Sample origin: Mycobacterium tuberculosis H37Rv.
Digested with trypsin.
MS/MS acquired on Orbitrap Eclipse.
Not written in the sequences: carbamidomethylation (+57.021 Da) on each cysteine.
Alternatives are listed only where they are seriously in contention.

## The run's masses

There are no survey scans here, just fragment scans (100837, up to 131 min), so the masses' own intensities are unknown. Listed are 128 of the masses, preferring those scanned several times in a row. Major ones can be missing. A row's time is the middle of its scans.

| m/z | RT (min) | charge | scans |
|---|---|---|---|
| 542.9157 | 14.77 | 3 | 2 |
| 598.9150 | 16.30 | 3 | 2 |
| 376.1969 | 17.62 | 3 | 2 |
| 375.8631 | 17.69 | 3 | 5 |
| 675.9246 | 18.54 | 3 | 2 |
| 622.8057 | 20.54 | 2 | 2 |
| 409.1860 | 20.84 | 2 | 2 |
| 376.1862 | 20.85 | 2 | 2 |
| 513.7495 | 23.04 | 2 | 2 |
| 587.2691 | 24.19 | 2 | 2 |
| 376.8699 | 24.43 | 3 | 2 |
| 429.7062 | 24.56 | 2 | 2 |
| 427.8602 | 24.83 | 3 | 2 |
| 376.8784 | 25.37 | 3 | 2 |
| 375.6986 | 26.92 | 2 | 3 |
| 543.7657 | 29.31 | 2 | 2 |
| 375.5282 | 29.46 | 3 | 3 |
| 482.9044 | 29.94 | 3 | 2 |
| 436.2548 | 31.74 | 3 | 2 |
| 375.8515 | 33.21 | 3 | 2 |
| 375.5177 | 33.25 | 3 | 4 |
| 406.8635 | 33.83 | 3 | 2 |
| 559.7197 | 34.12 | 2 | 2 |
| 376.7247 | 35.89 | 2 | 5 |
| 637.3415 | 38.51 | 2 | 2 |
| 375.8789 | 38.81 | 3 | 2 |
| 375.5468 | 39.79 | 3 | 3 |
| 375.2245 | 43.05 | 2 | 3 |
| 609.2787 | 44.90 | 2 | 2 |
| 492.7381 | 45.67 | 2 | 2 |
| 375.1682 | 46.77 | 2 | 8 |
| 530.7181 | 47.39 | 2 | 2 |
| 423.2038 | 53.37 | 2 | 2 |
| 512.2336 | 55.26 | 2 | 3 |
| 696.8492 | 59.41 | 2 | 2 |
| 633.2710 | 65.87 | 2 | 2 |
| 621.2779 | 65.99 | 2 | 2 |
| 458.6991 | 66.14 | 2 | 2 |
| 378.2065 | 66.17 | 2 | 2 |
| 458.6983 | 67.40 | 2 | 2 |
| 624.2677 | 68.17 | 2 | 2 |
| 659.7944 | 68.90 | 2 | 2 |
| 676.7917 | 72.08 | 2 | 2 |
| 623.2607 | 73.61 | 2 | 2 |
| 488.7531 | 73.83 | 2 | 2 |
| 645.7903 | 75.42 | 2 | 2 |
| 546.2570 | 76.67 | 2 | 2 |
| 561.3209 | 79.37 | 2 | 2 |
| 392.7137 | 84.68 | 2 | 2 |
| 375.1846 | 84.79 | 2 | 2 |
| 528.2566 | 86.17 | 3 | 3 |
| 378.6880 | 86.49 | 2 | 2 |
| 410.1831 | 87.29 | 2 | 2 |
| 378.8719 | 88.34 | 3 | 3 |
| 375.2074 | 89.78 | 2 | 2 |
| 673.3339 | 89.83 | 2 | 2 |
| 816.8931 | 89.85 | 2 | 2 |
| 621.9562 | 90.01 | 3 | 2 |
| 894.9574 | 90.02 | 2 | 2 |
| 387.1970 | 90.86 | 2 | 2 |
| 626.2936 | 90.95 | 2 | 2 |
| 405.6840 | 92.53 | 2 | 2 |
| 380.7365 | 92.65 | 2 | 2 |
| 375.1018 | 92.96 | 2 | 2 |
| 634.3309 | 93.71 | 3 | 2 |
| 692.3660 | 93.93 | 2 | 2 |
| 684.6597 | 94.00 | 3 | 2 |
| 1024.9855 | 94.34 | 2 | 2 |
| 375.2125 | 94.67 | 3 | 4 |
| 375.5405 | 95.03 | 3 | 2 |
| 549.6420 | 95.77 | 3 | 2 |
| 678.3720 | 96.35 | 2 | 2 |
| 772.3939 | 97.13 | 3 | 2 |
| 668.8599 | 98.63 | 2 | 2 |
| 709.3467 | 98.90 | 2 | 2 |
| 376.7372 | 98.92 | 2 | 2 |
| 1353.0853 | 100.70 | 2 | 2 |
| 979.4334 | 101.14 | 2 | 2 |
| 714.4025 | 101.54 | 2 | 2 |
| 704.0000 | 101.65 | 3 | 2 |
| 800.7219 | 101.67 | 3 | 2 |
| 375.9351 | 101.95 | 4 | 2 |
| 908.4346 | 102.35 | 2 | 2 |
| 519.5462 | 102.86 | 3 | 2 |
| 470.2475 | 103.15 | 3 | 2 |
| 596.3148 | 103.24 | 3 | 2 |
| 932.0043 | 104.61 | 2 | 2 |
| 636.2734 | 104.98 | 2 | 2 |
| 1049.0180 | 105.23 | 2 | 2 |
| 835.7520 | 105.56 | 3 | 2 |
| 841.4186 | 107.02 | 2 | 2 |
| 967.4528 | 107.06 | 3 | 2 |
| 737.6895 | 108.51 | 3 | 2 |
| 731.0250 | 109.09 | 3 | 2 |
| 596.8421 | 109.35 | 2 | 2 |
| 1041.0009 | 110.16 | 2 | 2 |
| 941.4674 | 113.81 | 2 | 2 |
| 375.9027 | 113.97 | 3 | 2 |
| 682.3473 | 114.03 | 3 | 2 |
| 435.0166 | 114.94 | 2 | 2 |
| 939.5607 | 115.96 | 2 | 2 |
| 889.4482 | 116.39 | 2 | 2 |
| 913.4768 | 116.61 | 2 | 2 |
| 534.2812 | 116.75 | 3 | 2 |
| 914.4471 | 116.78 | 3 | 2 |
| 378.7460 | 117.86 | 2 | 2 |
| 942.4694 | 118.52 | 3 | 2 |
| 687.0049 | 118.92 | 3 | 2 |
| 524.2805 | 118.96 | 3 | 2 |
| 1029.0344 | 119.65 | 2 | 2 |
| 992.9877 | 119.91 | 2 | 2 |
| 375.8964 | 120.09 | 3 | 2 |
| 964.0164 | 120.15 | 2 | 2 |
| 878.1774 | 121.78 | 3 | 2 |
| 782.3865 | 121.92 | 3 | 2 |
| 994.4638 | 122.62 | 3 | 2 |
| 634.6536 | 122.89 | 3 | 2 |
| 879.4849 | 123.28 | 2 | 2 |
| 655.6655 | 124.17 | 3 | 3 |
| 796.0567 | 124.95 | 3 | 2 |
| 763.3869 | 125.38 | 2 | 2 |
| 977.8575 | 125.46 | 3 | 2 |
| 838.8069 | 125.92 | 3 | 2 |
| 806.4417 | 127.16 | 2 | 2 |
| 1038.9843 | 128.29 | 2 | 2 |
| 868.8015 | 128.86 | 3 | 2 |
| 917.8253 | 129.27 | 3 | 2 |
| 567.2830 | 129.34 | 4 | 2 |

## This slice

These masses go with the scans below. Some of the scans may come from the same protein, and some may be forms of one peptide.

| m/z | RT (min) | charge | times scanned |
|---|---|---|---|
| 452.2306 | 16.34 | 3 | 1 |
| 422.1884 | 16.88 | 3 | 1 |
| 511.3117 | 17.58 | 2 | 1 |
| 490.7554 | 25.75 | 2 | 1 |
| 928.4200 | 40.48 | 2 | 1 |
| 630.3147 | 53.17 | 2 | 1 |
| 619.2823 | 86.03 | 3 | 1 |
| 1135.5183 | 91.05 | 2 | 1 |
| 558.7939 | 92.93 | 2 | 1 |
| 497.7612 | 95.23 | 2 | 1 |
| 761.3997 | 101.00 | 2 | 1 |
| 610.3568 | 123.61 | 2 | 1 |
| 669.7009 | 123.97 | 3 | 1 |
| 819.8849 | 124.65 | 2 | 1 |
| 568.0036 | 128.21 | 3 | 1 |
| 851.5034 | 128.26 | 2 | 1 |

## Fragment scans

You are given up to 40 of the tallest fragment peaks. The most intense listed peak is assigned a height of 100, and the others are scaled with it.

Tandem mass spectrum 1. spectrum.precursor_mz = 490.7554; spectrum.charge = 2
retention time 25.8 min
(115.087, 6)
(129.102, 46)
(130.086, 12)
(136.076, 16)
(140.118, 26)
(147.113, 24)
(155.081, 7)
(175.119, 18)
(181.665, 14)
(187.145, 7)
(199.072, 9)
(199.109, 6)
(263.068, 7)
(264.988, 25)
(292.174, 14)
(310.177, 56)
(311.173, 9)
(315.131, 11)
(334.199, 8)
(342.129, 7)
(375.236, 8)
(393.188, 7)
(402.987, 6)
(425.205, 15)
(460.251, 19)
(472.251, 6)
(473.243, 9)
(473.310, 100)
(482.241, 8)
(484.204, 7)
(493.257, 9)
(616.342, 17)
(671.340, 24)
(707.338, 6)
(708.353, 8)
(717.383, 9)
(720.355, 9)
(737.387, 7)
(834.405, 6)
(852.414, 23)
Hits: {"KDQAIDYK": "99%"}
Source protein: Small ribosomal subunit protein bS18A (rpsR1, P9WH49)
Peak identities: 129.10 -> y1-H2O | 130.09 -> y1-NH3 | 136.08 -> immonium Y | 147.11 -> y1 | 310.18 -> y2 | 315.13 -> int. DQA | 425.21 -> y3 | 482.24 -> precursor-NH3(2+) | 671.34 -> b6 | 720.36 -> y6-NH3 | 737.39 -> y6 | 834.41 -> b7 | 852.41 -> y7

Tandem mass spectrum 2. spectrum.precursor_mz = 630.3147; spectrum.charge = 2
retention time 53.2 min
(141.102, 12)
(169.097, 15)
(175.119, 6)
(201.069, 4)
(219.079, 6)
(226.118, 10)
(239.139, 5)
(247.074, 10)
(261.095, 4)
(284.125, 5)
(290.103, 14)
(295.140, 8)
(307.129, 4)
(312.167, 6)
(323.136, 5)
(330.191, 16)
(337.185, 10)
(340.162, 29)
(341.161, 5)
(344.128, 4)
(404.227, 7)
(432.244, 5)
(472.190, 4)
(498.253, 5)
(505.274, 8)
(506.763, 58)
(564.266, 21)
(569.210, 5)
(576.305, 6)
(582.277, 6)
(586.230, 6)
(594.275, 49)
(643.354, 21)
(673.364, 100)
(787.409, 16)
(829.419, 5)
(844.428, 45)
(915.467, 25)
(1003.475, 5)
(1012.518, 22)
Hits: {"(ac)-TLSSGEPSAVGGR": "90%"}
Source protein: Type II NADH:quinone oxidoreductase NdhA (ndhA, P95200)
Peak identities: 175.12 -> y1 | 239.14 -> b2-H2O | 643.35 -> y7 | 829.42 -> y9 | 1003.48 -> y11
Probably co-isolated: MDPAGNPATGTAR/2 at m/z 629.80, with 247.07 -> b2 | 344.13 -> b3 | 404.23 -> y4 | 505.27 -> y5 | 586.23 -> b6 | 673.36 -> y7 | 787.41 -> y8 | 844.43 -> y9 | 915.47 -> y10 | 1012.52 -> y11

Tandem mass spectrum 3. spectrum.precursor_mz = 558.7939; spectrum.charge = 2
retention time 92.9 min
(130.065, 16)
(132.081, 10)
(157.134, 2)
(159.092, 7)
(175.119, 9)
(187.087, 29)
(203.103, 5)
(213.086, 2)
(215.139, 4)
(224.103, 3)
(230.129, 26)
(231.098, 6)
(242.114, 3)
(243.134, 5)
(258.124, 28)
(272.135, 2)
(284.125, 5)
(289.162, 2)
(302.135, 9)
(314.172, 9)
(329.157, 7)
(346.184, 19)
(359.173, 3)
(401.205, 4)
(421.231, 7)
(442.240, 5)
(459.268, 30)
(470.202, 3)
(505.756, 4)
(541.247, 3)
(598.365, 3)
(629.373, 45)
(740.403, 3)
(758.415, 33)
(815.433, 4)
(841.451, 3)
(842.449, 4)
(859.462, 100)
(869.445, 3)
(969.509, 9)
Hits: {"AWTEAVIGNR": "99%"}
Source protein: ESX-1 secretion-associated protein EspB (espB, P9WJD9)
Peak identities: 159.09 -> immonium W | 175.12 -> y1 | 203.10 -> int. TE-CO | 213.09 -> int. TE-H2O | 230.13 -> a2 | 231.10 -> int. TE | 258.12 -> b2 | 272.14 -> y2-NH3 | 284.13 -> int. TEA-H2O | 289.16 -> y2 | 302.14 -> int. TEA | 329.16 -> y3-NH3 | 346.18 -> y3 | 359.17 -> b3 | 401.21 -> int. TEAV | 421.23 -> y8-H2O(2+) | 442.24 -> y4-NH3 | 459.27 -> y4 | 470.20 -> b4-H2O | 541.25 -> b5-H2O | 629.37 -> y6 | 740.40 -> y7-H2O | 758.42 -> y7 | 841.45 -> y8-H2O | 859.46 -> y8

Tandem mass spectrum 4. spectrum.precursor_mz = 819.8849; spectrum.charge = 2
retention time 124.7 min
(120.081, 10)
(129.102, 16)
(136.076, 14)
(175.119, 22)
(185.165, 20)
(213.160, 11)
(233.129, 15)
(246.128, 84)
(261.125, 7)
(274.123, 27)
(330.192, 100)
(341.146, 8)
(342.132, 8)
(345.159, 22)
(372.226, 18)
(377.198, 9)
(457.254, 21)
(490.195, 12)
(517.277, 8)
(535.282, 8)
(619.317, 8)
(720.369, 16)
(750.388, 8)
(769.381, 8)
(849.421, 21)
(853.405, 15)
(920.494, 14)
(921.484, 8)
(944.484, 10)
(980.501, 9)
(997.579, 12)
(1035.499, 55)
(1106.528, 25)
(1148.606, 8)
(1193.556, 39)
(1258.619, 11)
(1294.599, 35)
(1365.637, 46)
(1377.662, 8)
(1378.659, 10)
Hits: {"CIATSAWETLEAMR": "99%"}
Source protein: Uncharacterized protein Rv2558 (Rv2558, P9WLA3)
Peak identities: 175.12 -> y1 | 246.13 -> a2 | 274.12 -> b2 | 345.16 -> b3 | 377.20 -> y3 | 619.32 -> y5 | 720.37 -> y6 | 849.42 -> y7 | 1035.50 -> y8 | 1106.53 -> y9 | 1193.56 -> y10 | 1294.60 -> y11 | 1365.64 -> y12

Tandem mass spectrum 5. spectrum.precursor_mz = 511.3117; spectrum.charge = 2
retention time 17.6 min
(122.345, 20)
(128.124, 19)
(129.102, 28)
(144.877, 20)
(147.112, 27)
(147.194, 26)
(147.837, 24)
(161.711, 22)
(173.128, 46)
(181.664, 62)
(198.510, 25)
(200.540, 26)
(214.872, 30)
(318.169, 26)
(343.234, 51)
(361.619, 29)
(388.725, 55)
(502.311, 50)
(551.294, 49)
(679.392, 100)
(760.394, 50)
Hits: {"RPAPEKPVK": "70%"}
Source protein: Small ribosomal subunit protein bS18A (rpsR1, P9WH49), if the peptide is right
Peak identities: 129.10 -> y1-H2O | 147.11 -> y1 | 343.23 -> y3 | 388.73 -> b7(2+) | 502.31 -> precursor-H2O(2+) | 551.29 -> b5 | 679.39 -> b6

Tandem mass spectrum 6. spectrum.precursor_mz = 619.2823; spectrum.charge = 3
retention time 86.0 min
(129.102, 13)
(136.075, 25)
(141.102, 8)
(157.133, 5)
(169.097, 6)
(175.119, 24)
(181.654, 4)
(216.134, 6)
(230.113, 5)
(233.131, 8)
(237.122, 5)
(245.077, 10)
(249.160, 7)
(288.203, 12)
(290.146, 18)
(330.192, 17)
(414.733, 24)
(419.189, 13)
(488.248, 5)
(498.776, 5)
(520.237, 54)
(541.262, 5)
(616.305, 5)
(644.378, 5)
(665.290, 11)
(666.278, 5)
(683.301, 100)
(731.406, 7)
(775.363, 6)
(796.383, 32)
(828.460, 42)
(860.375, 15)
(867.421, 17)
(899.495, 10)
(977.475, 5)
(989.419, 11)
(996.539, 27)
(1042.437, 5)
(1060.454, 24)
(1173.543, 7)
Hits: {"SKGSQQEDEALYTEDR": "98%"}
Source protein: ESX-1 secretion-associated protein EspB (espB, P9WJD9)
Peak identities: 136.08 -> immonium Y | 175.12 -> y1 | 216.13 -> b2 | 245.08 -> int. ED | 290.15 -> y2 | 419.19 -> y3 | 488.25 -> b5 | 520.24 -> y4 | 616.31 -> b6 | 665.29 -> y5-H2O | 666.28 -> y5-NH3 | 683.30 -> y5 | 796.38 -> y6 | 860.38 -> b8 | 867.42 -> y7 | 989.42 -> b9 | 1042.44 -> b10-H2O | 1060.45 -> b10 | 1173.54 -> b11

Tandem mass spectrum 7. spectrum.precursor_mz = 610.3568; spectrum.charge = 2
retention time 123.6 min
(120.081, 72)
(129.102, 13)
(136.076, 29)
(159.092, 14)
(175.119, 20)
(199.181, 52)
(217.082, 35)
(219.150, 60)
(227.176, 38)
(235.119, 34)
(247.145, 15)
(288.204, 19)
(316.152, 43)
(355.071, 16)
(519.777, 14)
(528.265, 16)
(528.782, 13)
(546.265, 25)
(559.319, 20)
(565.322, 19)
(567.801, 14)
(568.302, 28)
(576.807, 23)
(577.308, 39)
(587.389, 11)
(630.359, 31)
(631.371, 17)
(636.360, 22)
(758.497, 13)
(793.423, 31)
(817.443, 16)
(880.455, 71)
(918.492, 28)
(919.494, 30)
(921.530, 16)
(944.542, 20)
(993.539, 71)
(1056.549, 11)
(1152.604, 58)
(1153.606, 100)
Hits: {"LLLSYAAELAR": "99%"}
Source protein: Urease subunit gamma (ureA, P9WFE7)
Peak identities: 136.08 -> immonium Y | 175.12 -> y1 | 199.18 -> a2 | 227.18 -> b2 | 559.32 -> y5 | 630.36 -> y6 | 793.42 -> y7 | 880.46 -> y8 | 993.54 -> y9

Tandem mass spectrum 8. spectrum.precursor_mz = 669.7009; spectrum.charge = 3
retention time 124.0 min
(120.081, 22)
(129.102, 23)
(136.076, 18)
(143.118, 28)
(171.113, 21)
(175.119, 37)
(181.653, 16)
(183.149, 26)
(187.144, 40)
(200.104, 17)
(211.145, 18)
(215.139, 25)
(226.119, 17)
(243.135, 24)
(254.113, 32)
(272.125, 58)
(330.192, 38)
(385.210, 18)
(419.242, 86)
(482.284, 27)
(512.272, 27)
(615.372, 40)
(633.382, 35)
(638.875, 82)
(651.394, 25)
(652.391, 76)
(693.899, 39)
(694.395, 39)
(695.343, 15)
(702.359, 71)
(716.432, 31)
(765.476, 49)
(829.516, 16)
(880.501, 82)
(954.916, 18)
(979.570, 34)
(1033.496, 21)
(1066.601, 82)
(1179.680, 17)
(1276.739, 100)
Hits: {"STTIEAQPLSVDIGIAHVR": "99%"}
Source protein: Uncharacterized protein Rv2558 (Rv2558, P9WLA3)
Peak identities: 143.12 -> int. IG-CO | 171.11 -> int. IG | 175.12 -> y1 | 183.15 -> int. PL-CO | 187.14 -> int. TI-CO | 200.10 -> int. AQ | 211.15 -> int. PL | 215.14 -> int. TI | 226.12 -> int. QP | 243.14 -> int. IE | 272.13 -> b3-H2O | 385.21 -> b4-H2O | 482.28 -> y4 | 512.27 -> int. PLSVD | 638.88 -> y12(2+) | 652.39 -> y6 | 693.90 -> y13-H2O(2+) | 694.40 -> y13-NH3(2+) | 765.48 -> y7 | 880.50 -> y8 | 979.57 -> y9 | 1066.60 -> y10 | 1179.68 -> y11 | 1276.74 -> y12

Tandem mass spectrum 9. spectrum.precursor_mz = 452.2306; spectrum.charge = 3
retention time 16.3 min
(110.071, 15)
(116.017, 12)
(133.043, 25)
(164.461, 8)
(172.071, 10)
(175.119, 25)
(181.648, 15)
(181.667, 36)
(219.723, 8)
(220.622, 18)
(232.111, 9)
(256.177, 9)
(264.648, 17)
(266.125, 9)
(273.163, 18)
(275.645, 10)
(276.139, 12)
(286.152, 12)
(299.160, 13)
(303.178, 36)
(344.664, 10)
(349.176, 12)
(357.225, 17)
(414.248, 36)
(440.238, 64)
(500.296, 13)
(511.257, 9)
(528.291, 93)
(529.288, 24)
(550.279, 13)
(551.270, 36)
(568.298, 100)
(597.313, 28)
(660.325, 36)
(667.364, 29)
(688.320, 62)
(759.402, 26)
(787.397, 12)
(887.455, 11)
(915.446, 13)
Hits: {"RVTGNCVQHQR": "99%"}
Source protein: Small ribosomal subunit protein bS18A (rpsR1, P9WH49)
Peak identities: 110.07 -> immonium H | 133.04 -> immonium C(cam) | 172.07 -> int. GN | 175.12 -> y1 | 220.62 -> y3(2+) | 256.18 -> b2 | 264.65 -> b5(2+) | 266.13 -> int. QH | 276.14 -> y4-NH3(2+) | 286.15 -> y2-NH3 | 303.18 -> y2 | 344.66 -> b6(2+) | 357.23 -> b3 | 414.25 -> b4 | 440.24 -> y3 | 500.30 -> a5 | 528.29 -> b5 | 551.27 -> y4-NH3 | 568.30 -> y4 | 660.33 -> a6 | 667.36 -> y5 | 688.32 -> b6 | 787.40 -> b7 | 887.46 -> a8 | 915.45 -> b8

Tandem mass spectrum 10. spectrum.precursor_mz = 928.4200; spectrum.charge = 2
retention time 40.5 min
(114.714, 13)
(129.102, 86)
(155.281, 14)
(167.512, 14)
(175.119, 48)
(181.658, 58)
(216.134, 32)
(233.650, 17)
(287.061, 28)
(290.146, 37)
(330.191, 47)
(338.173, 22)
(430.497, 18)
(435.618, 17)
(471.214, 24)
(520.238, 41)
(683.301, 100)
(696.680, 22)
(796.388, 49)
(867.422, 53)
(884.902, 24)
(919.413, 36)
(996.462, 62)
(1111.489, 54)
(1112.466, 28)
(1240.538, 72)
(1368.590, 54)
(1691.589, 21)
Same neutral mass as scan 6, in a different charge state, but 46 min earlier. The peaks in common include that scan's b2, y1, y2, y4, y5, y6 and y7.
Hits: {"SKGSQQEDEALYTEDR": "99%"}
Source protein: ESX-1 secretion-associated protein EspB (espB, P9WJD9)
Peak identities: 175.12 -> y1 | 216.13 -> b2 | 290.15 -> y2 | 520.24 -> y4 | 683.30 -> y5 | 796.39 -> y6 | 867.42 -> y7 | 884.90 -> y15(2+) | 919.41 -> precursor-H2O(2+) | 996.46 -> y8 | 1111.49 -> y9 | 1240.54 -> y10 | 1368.59 -> y11

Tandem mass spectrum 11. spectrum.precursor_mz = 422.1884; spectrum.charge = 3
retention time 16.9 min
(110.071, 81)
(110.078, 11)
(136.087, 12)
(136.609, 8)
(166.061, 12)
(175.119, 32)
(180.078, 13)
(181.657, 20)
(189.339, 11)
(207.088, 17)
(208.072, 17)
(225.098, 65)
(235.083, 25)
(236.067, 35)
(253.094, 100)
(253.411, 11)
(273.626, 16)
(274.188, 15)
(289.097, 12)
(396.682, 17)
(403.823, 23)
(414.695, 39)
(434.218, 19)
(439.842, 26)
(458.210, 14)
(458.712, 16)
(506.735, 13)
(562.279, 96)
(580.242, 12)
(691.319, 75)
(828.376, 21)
Hits: {"DHPSHEGACVR": "99%"}
Source protein: Uncharacterized protein Rv2558 (Rv2558, P9WLA3)
Peak identities: 110.07 -> immonium H | 175.12 -> y1 | 225.10 -> a2 | 235.08 -> b2-H2O | 253.09 -> b2 | 274.19 -> y2 | 289.10 -> int. GAC | 414.70 -> y7(2+) | 434.22 -> y3 | 458.21 -> y8(2+) | 458.71 -> y8(2+) isotope | 506.74 -> y9(2+) | 562.28 -> y5 | 691.32 -> y6 | 828.38 -> y7

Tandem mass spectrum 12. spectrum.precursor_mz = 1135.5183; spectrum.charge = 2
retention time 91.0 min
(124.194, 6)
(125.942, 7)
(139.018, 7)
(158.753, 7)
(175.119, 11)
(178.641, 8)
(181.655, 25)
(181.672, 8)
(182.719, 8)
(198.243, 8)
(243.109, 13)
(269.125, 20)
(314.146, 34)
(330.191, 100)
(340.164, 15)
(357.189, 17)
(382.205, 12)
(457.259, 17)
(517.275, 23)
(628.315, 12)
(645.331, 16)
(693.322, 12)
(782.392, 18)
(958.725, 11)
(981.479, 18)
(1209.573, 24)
Hits: {"AGGGAALGGGGM(ox)GMPMGAAHQGQGGAK": "45%", "AGGGAALGGGGMGM(ox)PMGAAHQGQGGAK": "45%"}
Localization is not certain.
Source protein: ESX-1 secretion-associated protein EspB (espB, P9WJD9)
Peak identities (top candidate): 243.11 -> b4 | 314.15 -> b5 | 517.28 -> y6 | 628.32 -> y7-NH3 | 645.33 -> y7 | 782.39 -> y8 | 981.48 -> y11 | 1209.57 -> y13

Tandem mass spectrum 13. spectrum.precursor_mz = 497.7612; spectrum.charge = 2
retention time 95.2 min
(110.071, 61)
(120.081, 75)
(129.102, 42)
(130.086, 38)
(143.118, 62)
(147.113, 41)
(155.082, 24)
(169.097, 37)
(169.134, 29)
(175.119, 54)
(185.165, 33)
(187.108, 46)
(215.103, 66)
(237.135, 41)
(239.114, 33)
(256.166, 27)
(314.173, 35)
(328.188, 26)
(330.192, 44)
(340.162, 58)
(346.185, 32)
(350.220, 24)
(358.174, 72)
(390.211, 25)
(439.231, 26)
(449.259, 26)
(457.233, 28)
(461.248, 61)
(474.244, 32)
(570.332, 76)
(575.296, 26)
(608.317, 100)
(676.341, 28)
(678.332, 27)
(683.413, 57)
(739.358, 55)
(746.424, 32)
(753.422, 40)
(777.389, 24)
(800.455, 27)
Hits: {"AALMFAGSAR": "99%"}
Source protein: Uncharacterized protein Rv2558 (Rv2558, P9WLA3)
Peak identities: 120.08 -> immonium F | 175.12 -> y1 | 256.17 -> b3 | 390.21 -> y4 | 461.25 -> y5 | 608.32 -> y6 | 739.36 -> y7

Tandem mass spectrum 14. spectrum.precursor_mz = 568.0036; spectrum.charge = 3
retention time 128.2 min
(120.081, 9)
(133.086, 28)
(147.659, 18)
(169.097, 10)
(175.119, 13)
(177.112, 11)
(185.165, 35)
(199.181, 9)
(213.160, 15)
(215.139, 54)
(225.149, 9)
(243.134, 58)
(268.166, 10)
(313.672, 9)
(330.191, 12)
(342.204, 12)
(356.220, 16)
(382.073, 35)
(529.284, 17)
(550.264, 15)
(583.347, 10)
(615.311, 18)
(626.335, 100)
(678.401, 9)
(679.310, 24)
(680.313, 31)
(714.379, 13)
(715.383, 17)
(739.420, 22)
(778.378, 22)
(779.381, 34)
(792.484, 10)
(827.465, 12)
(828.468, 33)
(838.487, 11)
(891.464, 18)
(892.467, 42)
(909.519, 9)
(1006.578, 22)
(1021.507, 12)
Hits: {"VILLDAAPAVLPPMGPK": "90%"}
Source protein: Type II NADH:quinone oxidoreductase NdhA (ndhA, P95200)
Peak identities: 185.17 -> a2 | 213.16 -> b2 | 268.17 -> int. PAV | 313.67 -> y6(2+) | 342.20 -> int. LLD | 529.28 -> y5 | 626.34 -> y6 | 739.42 -> y7 | 838.49 -> y8 | 909.52 -> y9 | 1006.58 -> y10

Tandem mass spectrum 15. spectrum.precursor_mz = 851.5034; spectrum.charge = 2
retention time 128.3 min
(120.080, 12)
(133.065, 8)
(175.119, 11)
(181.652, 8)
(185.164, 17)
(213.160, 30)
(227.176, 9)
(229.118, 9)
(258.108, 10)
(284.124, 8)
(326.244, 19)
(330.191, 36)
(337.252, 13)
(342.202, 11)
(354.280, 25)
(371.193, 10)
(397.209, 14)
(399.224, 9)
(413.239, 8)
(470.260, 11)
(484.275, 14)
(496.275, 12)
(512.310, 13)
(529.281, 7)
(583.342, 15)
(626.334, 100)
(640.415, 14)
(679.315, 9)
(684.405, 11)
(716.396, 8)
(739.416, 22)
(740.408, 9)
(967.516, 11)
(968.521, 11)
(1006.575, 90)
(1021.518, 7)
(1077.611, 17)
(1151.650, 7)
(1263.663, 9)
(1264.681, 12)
The same neutral mass as scan 14, in a different charge state and at about the same time. Recurring here: that scan's b2, y5, y6, y7 and y10.
Hits: {"VILLDAAPAVLPPMGPK": "99%"}
Source protein: Type II NADH:quinone oxidoreductase NdhA (ndhA, P95200)
Peak identities: 185.16 -> a2 | 213.16 -> b2 | 227.18 -> int. IL | 229.12 -> int. LD | 258.11 -> int. DAA | 326.24 -> b3 | 342.20 -> int. LLD | 371.19 -> int. LDAA | 413.24 -> int. LLDA | 529.28 -> y5 | 626.33 -> y6 | 739.42 -> y7 | 1006.58 -> y10 | 1077.61 -> y11

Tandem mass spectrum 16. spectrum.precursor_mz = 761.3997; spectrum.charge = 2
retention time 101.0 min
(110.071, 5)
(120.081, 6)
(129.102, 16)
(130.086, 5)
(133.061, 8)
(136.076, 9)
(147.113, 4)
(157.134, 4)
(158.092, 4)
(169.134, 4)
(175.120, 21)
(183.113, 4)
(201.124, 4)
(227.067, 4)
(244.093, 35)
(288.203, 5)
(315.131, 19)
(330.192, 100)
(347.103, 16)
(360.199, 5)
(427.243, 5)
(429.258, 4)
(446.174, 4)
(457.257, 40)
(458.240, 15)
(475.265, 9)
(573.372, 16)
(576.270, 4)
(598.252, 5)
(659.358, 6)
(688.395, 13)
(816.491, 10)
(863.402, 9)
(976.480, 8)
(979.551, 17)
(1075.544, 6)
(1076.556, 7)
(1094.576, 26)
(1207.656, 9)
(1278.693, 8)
Hits: {"DQAIDYKDTALLR": "99%"}
Source protein: Small ribosomal subunit protein bS18A (rpsR1, P9WH49)
Peak identities: 136.08 -> immonium Y | 158.09 -> y1-NH3 | 175.12 -> y1 | 227.07 -> b2-NH3 | 244.09 -> b2 | 288.20 -> y2 | 315.13 -> b3 | 573.37 -> y5 | 688.40 -> y6 | 816.49 -> y7 | 979.55 -> y8 | 1076.56 -> y9-H2O | 1094.58 -> y9 | 1207.66 -> y10 | 1278.69 -> y11

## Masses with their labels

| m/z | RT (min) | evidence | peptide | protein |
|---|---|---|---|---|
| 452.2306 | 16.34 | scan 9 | RVTGNCVQHQR | rpsR1 |
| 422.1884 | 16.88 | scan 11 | DHPSHEGACVR | Rv2558 |
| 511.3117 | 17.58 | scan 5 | RPAPEKPVK (uncertain) | rpsR1, if the peptide is right |
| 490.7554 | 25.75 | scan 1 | KDQAIDYK | rpsR1 |
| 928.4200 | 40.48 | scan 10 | SKGSQQEDEALYTEDR | espB |
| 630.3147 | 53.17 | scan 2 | (ac)-TLSSGEPSAVGGR | ndhA |
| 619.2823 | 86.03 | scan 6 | SKGSQQEDEALYTEDR | espB |
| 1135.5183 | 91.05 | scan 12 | AGGGAALGGGGM(ox)GMPMGAAHQGQGGAK (site uncertain) | espB |
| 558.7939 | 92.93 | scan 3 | AWTEAVIGNR | espB |
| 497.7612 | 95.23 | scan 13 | AALMFAGSAR | Rv2558 |
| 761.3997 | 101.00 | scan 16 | DQAIDYKDTALLR | rpsR1 |
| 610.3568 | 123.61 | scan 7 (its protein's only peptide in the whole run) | LLLSYAAELAR | ureA (rests on one peptide) |
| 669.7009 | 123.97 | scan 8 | STTIEAQPLSVDIGIAHVR | Rv2558 |
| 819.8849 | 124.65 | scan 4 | CIATSAWETLEAMR | Rv2558 |
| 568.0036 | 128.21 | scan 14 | VILLDAAPAVLPPMGPK | ndhA |
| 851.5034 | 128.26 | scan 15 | VILLDAAPAVLPPMGPK | ndhA |

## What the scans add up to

- Scans 1, 9 and 16: 3 peptides of Small ribosomal subunit protein bS18A (rpsR1, P9WH49). These scans cover residues 26-39 and 52-62 of its 84 residues. Scan 5 may belong here too.
- Scans 2, 14 and 15: 2 peptides of Type II NADH:quinone oxidoreductase NdhA (ndhA, P95200). These scans cover residues 2-14 and 211-227 of its 470 residues.
- Scans 3, 6, 10 and 12: 3 peptides of ESX-1 secretion-associated protein EspB (espB, P9WJD9). These scans cover residues 399-451 of its 460 residues.
- Scans 4, 8, 11 and 13: 4 peptides of Uncharacterized protein Rv2558 (Rv2558, P9WLA3). These scans cover residues 34-52, 79-92, 105-114 and 126-136 of its 236 residues.